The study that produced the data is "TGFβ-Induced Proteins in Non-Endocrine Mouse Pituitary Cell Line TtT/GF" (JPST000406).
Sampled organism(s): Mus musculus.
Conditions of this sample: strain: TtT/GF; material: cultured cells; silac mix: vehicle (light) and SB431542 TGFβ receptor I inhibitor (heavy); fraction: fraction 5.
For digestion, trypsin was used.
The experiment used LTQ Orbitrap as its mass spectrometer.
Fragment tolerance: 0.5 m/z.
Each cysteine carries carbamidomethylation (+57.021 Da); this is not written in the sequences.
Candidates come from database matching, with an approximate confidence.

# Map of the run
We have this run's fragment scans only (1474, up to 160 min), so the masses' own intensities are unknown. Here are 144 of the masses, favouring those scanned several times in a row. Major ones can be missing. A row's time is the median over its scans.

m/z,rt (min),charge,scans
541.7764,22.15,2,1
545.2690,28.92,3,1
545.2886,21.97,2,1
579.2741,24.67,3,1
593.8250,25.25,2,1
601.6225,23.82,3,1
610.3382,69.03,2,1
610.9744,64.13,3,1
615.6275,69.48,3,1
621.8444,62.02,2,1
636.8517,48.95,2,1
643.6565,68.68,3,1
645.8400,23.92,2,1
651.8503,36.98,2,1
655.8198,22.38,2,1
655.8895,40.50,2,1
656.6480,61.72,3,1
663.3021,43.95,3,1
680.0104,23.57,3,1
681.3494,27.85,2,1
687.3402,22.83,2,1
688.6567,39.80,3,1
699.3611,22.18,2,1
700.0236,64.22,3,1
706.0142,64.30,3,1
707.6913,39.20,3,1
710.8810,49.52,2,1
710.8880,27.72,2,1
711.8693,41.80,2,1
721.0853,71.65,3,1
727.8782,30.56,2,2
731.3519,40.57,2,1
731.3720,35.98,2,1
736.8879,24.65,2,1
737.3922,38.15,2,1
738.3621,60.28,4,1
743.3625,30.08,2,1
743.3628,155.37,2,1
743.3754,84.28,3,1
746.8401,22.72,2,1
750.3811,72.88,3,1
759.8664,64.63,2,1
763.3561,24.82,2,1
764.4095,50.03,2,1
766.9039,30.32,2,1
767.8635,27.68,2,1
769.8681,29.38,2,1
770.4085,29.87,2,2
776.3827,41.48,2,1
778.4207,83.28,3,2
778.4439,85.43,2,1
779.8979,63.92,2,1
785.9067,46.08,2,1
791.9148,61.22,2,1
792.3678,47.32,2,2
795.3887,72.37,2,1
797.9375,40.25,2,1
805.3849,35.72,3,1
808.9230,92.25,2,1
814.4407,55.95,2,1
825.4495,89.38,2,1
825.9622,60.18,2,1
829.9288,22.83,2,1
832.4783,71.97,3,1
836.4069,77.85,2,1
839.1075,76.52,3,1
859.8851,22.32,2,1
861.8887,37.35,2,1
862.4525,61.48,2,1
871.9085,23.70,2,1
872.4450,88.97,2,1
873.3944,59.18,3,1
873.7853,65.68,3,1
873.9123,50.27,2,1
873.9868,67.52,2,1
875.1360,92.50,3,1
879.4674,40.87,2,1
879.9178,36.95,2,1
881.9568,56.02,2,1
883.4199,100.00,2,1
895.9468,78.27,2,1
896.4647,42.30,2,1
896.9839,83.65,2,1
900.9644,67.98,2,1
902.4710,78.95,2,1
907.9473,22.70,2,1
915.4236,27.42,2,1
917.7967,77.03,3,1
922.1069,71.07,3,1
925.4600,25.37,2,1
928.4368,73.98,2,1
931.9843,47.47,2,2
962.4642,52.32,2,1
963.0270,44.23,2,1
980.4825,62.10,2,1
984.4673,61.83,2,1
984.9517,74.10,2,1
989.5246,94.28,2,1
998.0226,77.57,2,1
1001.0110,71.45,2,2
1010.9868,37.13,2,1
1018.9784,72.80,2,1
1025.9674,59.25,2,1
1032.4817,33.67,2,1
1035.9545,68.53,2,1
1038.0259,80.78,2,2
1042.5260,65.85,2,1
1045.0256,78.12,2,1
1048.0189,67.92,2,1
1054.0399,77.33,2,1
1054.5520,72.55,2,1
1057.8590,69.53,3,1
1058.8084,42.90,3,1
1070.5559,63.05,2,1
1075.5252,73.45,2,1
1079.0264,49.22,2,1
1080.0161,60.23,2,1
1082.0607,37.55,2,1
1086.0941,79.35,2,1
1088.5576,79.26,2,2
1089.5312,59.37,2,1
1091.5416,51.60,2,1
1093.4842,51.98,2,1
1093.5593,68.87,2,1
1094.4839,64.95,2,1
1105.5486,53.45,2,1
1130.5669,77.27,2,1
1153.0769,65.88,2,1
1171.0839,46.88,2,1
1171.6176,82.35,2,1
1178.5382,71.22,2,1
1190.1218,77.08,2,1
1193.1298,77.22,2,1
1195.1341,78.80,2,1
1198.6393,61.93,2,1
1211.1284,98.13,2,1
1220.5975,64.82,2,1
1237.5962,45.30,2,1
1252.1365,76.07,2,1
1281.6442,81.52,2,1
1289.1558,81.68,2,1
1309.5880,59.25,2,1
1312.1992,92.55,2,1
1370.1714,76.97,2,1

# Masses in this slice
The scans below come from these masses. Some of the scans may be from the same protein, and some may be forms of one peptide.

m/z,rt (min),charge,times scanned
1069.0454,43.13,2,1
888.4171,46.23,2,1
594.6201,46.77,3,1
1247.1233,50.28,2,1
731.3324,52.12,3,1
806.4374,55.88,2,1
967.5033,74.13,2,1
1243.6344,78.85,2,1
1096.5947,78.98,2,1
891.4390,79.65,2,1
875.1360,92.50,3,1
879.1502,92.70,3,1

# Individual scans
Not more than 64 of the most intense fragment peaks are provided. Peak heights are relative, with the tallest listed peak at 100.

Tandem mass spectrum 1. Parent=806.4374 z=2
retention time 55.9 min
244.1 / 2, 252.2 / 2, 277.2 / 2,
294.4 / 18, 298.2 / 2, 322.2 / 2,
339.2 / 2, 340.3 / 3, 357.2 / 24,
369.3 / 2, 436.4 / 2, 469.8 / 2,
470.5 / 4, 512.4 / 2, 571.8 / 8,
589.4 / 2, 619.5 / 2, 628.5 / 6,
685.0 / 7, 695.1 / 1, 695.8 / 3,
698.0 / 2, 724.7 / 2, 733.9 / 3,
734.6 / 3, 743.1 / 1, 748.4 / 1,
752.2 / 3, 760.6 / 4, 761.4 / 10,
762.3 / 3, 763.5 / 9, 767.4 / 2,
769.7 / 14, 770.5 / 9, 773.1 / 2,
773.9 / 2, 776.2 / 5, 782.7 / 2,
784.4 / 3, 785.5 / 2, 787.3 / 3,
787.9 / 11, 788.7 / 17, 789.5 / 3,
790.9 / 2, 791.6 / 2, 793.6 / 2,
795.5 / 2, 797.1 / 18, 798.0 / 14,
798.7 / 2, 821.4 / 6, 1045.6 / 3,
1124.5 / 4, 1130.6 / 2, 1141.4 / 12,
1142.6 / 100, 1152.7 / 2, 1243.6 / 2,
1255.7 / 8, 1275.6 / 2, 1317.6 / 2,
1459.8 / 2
Putative IDs: {"NELLPSHPLELSEK(+6.02)": "99%"}
Protein: Proteasome maturation protein (Pomp, Q9CQT5)
Peak labels: {"y10": 1142.6, "b3": 357.2, "precursor-H2O(2+)": 797.1, "a7": 763.5, "y11": 1255.7, "y10(2+)": 571.8, "y12(2+)": 685.0, "y11(2+)": 628.5, "y7": 821.4, "y10-H2O": 1124.5, "b3-NH3": 340.3, "y9": 1045.6, "b7": 791.6, "b2": 244.1, "b3-H2O": 339.2, "b10": 1130.6, "b11": 1243.6}

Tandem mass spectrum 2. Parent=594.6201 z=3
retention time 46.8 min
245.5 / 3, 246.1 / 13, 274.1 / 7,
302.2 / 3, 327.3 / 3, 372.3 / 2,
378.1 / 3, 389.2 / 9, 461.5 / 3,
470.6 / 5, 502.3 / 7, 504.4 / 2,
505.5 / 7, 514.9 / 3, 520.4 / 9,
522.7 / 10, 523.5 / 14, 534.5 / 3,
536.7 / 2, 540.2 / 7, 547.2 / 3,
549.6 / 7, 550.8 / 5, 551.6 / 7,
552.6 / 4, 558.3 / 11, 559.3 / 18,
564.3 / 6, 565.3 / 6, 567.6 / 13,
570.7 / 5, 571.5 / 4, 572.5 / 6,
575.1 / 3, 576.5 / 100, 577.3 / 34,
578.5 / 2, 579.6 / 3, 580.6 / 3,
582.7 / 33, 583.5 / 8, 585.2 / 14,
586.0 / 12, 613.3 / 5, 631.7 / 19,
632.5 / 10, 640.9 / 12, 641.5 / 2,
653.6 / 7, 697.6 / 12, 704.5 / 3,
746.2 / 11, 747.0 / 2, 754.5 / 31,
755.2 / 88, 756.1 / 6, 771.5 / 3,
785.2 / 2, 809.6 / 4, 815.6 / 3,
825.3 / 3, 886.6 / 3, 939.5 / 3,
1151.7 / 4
Putative IDs: {"CIDLEPDNATTYVHK(+6.02)": "99%"}
Protein: Mitochondrial import receptor subunit TOM70 (Tomm70, Q9CZW5)
Peak labels: {"y10(2+)": 576.5, "y13(2+)": 755.2, "y6": 754.5, "a2": 246.1, "y10-H2O(2+)": 567.6, "y12(2+) or b12(2+)": 697.6, "y11(2+)": 640.9, "b3 or y3": 389.2, "y5": 653.6, "b4": 502.3, "b2": 274.1, "b10(2+)": 565.3, "b5-H2O": 613.3, "y10": 1151.7, "b9(2+)": 514.9, "b14(2+)": 815.6}

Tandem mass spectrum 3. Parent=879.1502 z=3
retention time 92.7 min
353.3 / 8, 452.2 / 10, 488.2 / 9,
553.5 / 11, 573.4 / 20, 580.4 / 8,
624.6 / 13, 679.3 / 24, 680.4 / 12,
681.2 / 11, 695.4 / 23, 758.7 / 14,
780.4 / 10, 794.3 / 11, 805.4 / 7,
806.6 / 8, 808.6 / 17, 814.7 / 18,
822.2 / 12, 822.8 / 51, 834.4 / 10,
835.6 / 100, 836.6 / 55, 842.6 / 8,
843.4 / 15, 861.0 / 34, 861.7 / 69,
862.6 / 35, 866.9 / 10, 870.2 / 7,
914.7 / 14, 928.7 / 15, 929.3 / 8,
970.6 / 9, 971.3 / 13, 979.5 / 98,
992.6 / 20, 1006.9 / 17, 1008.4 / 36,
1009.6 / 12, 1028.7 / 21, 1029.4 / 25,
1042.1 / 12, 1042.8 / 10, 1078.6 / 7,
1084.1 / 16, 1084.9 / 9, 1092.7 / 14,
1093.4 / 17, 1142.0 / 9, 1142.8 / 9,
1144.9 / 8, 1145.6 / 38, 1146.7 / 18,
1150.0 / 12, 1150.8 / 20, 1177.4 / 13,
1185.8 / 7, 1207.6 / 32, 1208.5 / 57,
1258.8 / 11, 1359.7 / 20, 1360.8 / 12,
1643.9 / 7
Putative IDs: {"SK(+6.02)DDQVTVIGAGVTLHEALAAAESLK(+6.02)": "99%"}
Protein: Transketolase (Tkt, P40142)
Peak labels: {"y20(2+)": 979.5, "y17(2+)": 822.8, "y11": 1145.6, "y10": 1008.4, "y24(2+)": 1207.6, "b6": 679.3, "y7": 695.4, "y21(2+)": 1028.7, "y11(2+)": 573.4, "y13": 1359.7, "b9": 992.6, "y11 isotope": 1146.7, "b16(2+)": 814.7, "b20(2+)": 1006.9, "y8": 808.6, "y19(2+)": 928.7, "y22(2+)": 1092.7, "y15(2+)": 758.7, "b18(2+)": 914.7, "b19(2+)": 971.3, "y23(2+)": 1150.0, "y13 isotope": 1360.8, "b21(2+)": 1042.1, "y10 isotope": 1009.6, "y16(2+)": 794.3, "y5": 553.5, "y12": 1258.8, "b7": 780.4, "b4": 452.2, "y3": 353.3, "b24(2+)": 1185.8, "y17": 1643.9}

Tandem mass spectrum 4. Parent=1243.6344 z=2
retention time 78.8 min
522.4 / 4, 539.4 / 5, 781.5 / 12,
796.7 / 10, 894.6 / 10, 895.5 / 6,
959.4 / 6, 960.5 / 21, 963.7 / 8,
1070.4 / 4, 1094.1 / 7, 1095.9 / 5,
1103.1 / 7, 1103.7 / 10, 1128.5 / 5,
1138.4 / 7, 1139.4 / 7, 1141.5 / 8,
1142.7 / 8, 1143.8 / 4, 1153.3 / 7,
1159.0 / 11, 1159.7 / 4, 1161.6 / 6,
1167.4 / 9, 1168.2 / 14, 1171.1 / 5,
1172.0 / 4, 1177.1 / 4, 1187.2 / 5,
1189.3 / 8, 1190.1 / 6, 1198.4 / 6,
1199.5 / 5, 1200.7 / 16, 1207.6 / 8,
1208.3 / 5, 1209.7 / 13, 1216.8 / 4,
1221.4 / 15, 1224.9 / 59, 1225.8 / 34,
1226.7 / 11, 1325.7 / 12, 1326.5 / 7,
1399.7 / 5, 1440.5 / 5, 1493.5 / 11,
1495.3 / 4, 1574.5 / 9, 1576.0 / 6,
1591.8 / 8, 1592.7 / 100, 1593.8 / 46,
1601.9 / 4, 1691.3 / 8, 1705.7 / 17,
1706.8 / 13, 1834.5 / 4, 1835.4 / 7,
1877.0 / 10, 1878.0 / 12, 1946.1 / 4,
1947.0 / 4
Putative IDs: {"LPAELQELPGLTHQYWSAPSDK(+6.02)": "99%"}
Protein: DNA repair nuclease/redox regulator APEX1 (Apex1, P28352)
Peak labels: {"y14": 1592.7, "y10": 1224.9, "y14 isotope": 1593.8, "y10 isotope": 1225.8, "y15": 1705.7, "y15 isotope": 1706.8, "y11": 1325.7, "b16 isotope": 1878.0, "b7": 781.5, "b8": 894.6, "y7 or y14(2+)": 796.7, "b16": 1877.0, "y10-NH3": 1207.6, "a9": 963.7, "y19(2+)": 1103.1, "b8 isotope": 895.5, "b11": 1161.6, "y8": 959.4, "y21(2+)": 1187.2, "b13": 1399.7, "y9-NH3": 1070.4}

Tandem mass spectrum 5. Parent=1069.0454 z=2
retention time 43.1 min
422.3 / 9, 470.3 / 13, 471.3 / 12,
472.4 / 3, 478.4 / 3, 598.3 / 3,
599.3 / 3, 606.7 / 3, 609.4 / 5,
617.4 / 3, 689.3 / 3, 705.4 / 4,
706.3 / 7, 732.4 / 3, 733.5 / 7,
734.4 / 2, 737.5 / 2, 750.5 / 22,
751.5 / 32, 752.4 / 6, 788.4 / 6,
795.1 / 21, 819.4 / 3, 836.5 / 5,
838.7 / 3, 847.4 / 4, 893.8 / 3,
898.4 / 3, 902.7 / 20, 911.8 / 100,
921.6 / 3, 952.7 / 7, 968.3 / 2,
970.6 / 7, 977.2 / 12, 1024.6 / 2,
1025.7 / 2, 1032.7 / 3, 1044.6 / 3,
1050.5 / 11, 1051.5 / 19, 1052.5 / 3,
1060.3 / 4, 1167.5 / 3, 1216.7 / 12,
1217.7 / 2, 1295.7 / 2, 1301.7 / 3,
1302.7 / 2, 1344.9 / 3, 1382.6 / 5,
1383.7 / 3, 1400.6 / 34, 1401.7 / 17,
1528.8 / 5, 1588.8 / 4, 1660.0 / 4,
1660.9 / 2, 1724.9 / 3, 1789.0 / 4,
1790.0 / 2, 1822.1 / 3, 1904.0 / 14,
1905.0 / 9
Putative IDs: {"ALMPPVKPSPGPETSAVEDSK": "99%"}
Protein: Pleckstrin homology domain-containing family O member 2 (Plekho2, Q8K124)
Peak labels: {"y18(2+)": 911.8, "y14": 1400.6, "y18-H2O(2+)": 902.7, "y14 isotope": 1401.7, "b19": 1904.0, "y19(2+)": 977.2, "y12": 1216.7, "b19 isotope": 1905.0, "y8": 836.5, "b6": 609.4, "y15": 1528.8, "y14-H2O": 1382.6, "b17": 1660.0, "b18": 1789.0, "b9": 921.6, "y8-NH3": 819.4, "b13": 1301.7, "y10-H2O": 1044.6, "y4": 478.4, "y17": 1724.9, "y18": 1822.1, "b7": 737.5, "y12 isotope": 1217.7, "b18 isotope": 1790.0, "y20-H2O(2+)": 1024.6, "b13 isotope": 1302.7, "b17 isotope": 1660.9}

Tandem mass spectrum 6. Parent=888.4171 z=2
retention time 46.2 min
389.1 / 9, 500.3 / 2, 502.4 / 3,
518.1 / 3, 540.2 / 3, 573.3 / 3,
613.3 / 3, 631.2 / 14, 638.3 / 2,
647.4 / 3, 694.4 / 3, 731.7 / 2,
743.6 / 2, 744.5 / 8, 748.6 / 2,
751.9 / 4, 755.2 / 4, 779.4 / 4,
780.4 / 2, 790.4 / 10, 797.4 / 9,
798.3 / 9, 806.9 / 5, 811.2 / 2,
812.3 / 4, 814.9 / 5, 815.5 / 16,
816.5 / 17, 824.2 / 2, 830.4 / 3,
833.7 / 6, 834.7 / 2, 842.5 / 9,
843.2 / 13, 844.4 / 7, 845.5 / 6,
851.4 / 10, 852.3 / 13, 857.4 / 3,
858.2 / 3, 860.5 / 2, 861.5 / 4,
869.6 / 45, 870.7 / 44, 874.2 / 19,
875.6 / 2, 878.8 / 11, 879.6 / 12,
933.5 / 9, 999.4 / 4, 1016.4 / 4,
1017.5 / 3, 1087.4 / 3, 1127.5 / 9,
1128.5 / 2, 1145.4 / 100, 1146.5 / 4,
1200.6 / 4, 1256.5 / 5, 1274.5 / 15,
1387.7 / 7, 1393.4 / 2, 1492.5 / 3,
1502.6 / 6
Relative to scan 2, this peptide measures about 6.02 Da lighter. Shared peaks include that scan's b14(2+). Moved by the same mass, divided by the ion's charge: that scan's y5 to 647.4, y10 to 1145.4, y10(2+) to 573.3, y13(2+) to 751.9.
Putative IDs: {"CIDLEPDNATTYVHK": "99%"}
Protein: Mitochondrial import receptor subunit TOM70 (Tomm70, Q9CZW5)
Peak labels: {"y10": 1145.4, "b14(2+)": 815.5, "y11": 1274.5, "b5": 631.2, "b7": 843.2, "precursor-H2O(2+)": 879.6, "b3": 389.1, "y8": 933.5, "y10-H2O": 1127.5, "y12": 1387.7, "y13": 1502.6, "y11-H2O": 1256.5, "y10 isotope": 1146.5, "y13(2+)": 751.9, "y5": 647.4, "y12(2+)": 694.4, "b5-H2O": 613.3, "b13": 1492.5, "y10(2+)": 573.3, "b12": 1393.4}

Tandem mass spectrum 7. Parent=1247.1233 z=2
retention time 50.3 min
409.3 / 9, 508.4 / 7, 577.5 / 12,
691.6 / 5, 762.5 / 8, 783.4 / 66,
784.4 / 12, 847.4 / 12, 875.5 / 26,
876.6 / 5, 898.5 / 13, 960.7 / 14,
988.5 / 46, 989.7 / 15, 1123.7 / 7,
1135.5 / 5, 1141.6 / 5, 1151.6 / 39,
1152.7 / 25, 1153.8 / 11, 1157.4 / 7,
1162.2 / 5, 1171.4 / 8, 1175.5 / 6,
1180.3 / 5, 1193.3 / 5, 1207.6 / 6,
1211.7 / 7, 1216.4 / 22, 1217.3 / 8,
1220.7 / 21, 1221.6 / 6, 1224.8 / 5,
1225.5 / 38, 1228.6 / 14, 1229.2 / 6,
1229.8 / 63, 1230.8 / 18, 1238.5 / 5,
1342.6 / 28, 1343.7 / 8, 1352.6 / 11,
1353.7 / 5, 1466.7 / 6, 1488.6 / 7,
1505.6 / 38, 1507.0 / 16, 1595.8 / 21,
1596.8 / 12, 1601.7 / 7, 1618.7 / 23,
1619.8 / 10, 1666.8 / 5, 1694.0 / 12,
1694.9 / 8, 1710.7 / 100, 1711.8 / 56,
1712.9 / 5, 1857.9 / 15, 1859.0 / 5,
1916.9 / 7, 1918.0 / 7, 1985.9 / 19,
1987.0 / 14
Putative IDs: {"TSR(+6.02)PENAIIYSNNEDFQVGQAK(+6.02)": "99%"}
Protein: Transketolase (Tkt, P40142)
Peak labels: {"b15": 1710.7, "y7": 783.4, "b15 isotope": 1711.8, "b9": 988.5, "b10": 1151.6, "y13": 1505.6, "y12": 1342.6, "b8": 875.5, "b10 isotope": 1152.7, "y14": 1618.7, "b11-H2O": 1220.7, "b14": 1595.8, "b17": 1985.9, "b16": 1857.9, "b9 isotope": 989.7, "b17 isotope": 1987.0, "y8": 898.5, "y7 isotope": 784.4, "a8": 847.4, "b14 isotope": 1596.8, "b5": 577.5, "b12": 1352.6, "y14 isotope": 1619.8, "y4": 409.3, "b7": 762.5, "y12 isotope": 1343.7, "y13-NH3": 1488.6, "y17": 1916.9, "y17 isotope": 1918.0, "y5": 508.4, "y14-NH3": 1601.7, "b13": 1466.7, "b8 isotope": 876.6, "b20(2+)": 1135.5, "b12 isotope": 1353.7, "b16 isotope": 1859.0, "y10": 1141.6}

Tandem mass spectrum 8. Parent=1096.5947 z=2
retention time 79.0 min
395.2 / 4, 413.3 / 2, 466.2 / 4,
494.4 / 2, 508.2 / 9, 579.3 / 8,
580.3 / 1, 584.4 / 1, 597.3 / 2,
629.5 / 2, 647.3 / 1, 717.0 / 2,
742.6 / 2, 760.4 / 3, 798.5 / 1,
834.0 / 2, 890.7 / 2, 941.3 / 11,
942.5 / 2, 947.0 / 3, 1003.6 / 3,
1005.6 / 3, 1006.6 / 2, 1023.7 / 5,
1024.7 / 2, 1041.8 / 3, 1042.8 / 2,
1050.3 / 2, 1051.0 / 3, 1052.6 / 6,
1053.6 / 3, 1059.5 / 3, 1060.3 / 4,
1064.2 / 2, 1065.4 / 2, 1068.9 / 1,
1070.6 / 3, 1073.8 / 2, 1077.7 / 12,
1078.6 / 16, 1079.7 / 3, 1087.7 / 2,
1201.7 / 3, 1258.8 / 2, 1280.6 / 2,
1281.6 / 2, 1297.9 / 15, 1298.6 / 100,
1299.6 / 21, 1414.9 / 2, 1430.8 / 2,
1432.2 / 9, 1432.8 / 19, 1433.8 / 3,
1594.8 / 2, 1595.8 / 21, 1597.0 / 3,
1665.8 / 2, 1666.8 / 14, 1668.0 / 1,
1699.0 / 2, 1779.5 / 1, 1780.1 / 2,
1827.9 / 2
Putative IDs: {"SVLLLAYK(+6.02)PMEGNFEEIAR(+6.02)": "99%"}
Protein: DNA damage-binding protein 1 (Ddb1, Q3U1J4)
Peak labels: {"y11": 1298.6, "y11 isotope": 1299.6, "y13": 1595.8, "y12": 1432.8, "y14": 1666.8, "y8": 941.3, "b5-H2O": 508.2, "b6-H2O": 579.3, "y9-H2O": 1052.6, "b4-H2O": 395.2, "y17(2+)": 1003.6, "y13 isotope": 1597.0, "b7": 760.4, "y9": 1070.6, "y16(2+)": 947.0, "y10": 1201.7, "y12 isotope": 1433.8, "y12-H2O": 1414.9, "y11-NH3": 1281.6, "b7-H2O": 742.6, "y15(2+)": 890.7, "b6": 597.3, "y14(2+)": 834.0, "y15": 1780.1, "b16": 1827.9, "y8 isotope": 942.5, "b6-H2O isotope": 580.3}

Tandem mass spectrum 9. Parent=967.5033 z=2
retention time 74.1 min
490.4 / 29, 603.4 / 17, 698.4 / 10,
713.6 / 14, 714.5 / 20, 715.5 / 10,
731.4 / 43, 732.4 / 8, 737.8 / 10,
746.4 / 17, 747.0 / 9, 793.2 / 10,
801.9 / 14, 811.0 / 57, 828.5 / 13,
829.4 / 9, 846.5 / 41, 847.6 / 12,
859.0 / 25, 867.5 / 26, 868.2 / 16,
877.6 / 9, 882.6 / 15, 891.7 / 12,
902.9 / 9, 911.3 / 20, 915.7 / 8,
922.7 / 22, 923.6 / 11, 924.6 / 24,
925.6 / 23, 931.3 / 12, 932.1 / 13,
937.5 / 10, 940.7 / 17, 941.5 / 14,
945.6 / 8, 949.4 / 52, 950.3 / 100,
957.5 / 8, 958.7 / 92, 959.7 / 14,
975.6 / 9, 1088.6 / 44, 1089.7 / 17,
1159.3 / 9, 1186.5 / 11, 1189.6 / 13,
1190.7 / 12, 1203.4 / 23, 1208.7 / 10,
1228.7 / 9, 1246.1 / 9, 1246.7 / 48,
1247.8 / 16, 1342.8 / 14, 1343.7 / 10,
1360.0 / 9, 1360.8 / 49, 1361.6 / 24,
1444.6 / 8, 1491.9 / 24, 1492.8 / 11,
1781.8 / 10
Putative IDs: {"ISIEMNGTLEDQLSHLK(+6.02)": "99%"}
Protein: Alpha-actinin-4 (Actn4, P57780)
Peak labels: {"precursor-H2O(2+)": 958.7, "y14(2+)": 811.0, "y12": 1360.8, "y11": 1246.7, "y9 or b10": 1088.6, "y6": 731.4, "y7 or b8": 846.5, "y4": 490.4, "y15(2+)": 867.5, "y12 isotope": 1361.6, "y13": 1491.9, "y16(2+)": 911.3, "y6-NH3": 714.5, "y5": 603.4, "y13(2+)": 746.4, "y11 isotope": 1247.8, "y12-H2O": 1342.8, "b8-H2O or y7-H2O": 828.5, "y10": 1189.6, "b16(2+)": 891.7, "y10 isotope": 1190.7, "b11-NH3": 1186.5, "y13 isotope": 1492.8, "y6-NH3 isotope": 715.5, "b16": 1781.8, "y12-H2O isotope": 1343.7, "y11-H2O": 1228.7, "y8": 975.6, "y6 isotope": 732.4, "y8-H2O": 957.5, "b13": 1444.6}

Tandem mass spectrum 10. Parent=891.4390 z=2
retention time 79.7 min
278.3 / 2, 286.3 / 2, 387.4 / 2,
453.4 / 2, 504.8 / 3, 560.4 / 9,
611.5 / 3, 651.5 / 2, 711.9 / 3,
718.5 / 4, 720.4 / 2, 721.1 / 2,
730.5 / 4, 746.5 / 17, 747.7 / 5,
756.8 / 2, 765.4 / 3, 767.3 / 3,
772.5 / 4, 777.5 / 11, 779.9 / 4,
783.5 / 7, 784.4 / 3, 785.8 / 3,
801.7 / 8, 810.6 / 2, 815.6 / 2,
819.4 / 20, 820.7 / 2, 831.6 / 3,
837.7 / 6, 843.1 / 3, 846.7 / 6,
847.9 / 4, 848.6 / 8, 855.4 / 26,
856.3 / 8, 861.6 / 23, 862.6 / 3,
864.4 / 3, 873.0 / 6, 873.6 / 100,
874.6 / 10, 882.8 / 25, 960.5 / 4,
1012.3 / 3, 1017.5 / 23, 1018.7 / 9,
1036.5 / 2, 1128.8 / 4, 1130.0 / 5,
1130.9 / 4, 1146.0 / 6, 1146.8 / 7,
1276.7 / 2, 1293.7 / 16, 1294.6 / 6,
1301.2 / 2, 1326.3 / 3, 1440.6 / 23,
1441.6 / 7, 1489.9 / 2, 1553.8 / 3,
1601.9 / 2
Putative IDs: {"NNLFFEGVDWEHIR(+6.02)": "99%"}
Protein: Serine/threonine-protein kinase 38 (Stk38, Q91VJ4)
Peak labels: {"y11": 1440.6, "y8": 1017.5, "y6": 861.6, "y5": 746.5, "y10": 1293.7, "y12(2+)": 777.5, "y4": 560.4, "y8 isotope": 1018.7, "b13(2+)": 801.7, "y9": 1146.8, "y11 isotope": 1441.6, "y10 isotope": 1294.6, "y7": 960.5, "y6 isotope": 862.6, "y12": 1553.8, "b6": 765.4, "b13": 1601.9, "y11(2+)": 721.1, "b9": 1036.5, "y10-NH3": 1276.7}

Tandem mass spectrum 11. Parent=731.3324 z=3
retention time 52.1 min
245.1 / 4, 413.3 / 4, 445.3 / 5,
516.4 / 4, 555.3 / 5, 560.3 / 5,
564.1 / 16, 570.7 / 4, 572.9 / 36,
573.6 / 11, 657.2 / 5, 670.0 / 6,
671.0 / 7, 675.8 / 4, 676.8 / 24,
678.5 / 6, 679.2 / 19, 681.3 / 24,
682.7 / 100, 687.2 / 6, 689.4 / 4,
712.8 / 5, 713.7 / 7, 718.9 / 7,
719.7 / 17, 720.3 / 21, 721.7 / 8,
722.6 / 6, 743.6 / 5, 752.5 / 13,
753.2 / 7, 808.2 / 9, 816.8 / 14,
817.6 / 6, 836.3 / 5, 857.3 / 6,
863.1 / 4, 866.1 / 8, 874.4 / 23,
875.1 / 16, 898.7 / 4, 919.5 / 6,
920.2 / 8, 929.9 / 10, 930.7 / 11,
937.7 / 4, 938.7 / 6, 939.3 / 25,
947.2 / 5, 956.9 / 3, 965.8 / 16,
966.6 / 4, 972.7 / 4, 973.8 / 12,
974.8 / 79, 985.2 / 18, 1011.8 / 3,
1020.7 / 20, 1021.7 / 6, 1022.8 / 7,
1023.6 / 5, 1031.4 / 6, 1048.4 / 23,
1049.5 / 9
Putative IDs: {"FPAEDEFPDLSSHNNHMAK(+6.02)": "99%"}
Protein: Creatine kinase B-type (Ckb, Q04447)
Peak labels: {"y18(3+)": 682.7, "y17(2+)": 974.8, "y10(2+)": 572.9, "y16(2+)": 939.3, "b9": 1048.4, "y15(2+)": 874.4, "y6": 720.3, "b18(2+)": 1020.7, "y12(2+)": 679.2, "b17(2+)": 985.2, "y14(2+)": 816.8, "y13(2+)": 752.5, "y16-H2O(2+)": 929.9, "b9 isotope": 1049.5, "y7": 857.3, "b16(2+)": 919.5, "y9": 1031.4, "b5": 560.3, "b7": 836.3, "b4": 445.3, "b6": 689.4, "b2": 245.1}

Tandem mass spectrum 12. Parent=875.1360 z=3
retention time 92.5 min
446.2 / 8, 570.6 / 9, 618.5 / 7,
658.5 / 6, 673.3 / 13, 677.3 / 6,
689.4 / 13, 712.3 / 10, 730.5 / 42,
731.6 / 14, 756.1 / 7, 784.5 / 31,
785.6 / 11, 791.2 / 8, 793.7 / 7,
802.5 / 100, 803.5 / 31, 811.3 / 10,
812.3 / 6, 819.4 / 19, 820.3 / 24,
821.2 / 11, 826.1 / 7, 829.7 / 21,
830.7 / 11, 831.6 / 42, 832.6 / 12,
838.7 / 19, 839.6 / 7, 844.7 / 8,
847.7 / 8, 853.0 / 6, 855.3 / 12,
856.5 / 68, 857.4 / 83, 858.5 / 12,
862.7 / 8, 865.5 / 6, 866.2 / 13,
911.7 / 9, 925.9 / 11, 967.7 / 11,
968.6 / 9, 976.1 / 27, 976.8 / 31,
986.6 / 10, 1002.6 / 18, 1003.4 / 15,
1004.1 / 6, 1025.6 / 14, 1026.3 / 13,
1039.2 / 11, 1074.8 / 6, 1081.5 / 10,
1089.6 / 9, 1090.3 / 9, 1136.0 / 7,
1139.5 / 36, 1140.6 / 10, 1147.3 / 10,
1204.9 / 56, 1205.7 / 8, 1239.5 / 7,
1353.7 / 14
Putative IDs: {"SKDDQVTVIGAGVTLHEALAAAESLK": "99%"}
Protein: Transketolase (Tkt, P40142)
Peak labels: {"y8": 802.5, "y9-NH3 or b8-NH3": 856.5, "y24(2+)": 1204.9, "y11": 1139.5, "y8 isotope": 803.5, "y20(2+)": 976.1, "y17(2+)": 819.4, "y10": 1002.6, "y13": 1353.7, "y21(2+) or b10-H2O": 1025.6, "b6": 673.3, "y7": 689.4, "y19(2+)": 925.9, "b21(2+)": 1039.2, "y11 isotope": 1140.6, "y23(2+)": 1147.3, "b9": 986.6, "b18(2+)": 911.7, "y22(2+)": 1089.6, "y11(2+)": 570.6, "y16(2+)": 791.2, "b4": 446.2, "b22(2+)": 1074.8}

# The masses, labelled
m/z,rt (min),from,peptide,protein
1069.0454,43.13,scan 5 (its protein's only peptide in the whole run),ALMPPVKPSPGPETSAVEDSK,Plekho2 (rests on one peptide)
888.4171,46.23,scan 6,CIDLEPDNATTYVHK,Tomm70
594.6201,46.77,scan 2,CIDLEPDNATTYVHK(+6.02),Tomm70
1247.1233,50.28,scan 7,TSR(+6.02)PENAIIYSNNEDFQVGQAK(+6.02),Tkt
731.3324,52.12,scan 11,FPAEDEFPDLSSHNNHMAK(+6.02),Ckb
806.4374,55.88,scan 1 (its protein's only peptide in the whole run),NELLPSHPLELSEK(+6.02),Pomp (rests on one peptide)
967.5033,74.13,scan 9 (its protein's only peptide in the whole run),ISIEMNGTLEDQLSHLK(+6.02),Actn4 (rests on one peptide)
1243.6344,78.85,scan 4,LPAELQELPGLTHQYWSAPSDK(+6.02),Apex1
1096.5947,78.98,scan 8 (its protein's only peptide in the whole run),SVLLLAYK(+6.02)PMEGNFEEIAR(+6.02),Ddb1 (rests on one peptide)
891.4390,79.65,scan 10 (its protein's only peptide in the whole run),NNLFFEGVDWEHIR(+6.02),Stk38 (rests on one peptide)
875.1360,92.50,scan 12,SKDDQVTVIGAGVTLHEALAAAESLK,Tkt
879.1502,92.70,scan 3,SK(+6.02)DDQVTVIGAGVTLHEALAAAESLK(+6.02),Tkt

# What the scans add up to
- Scans 3, 7 and 12: 2 peptides of Transketolase (Tkt, P40142). These scans cover residues 472-493 and 498-523 of its 623 residues.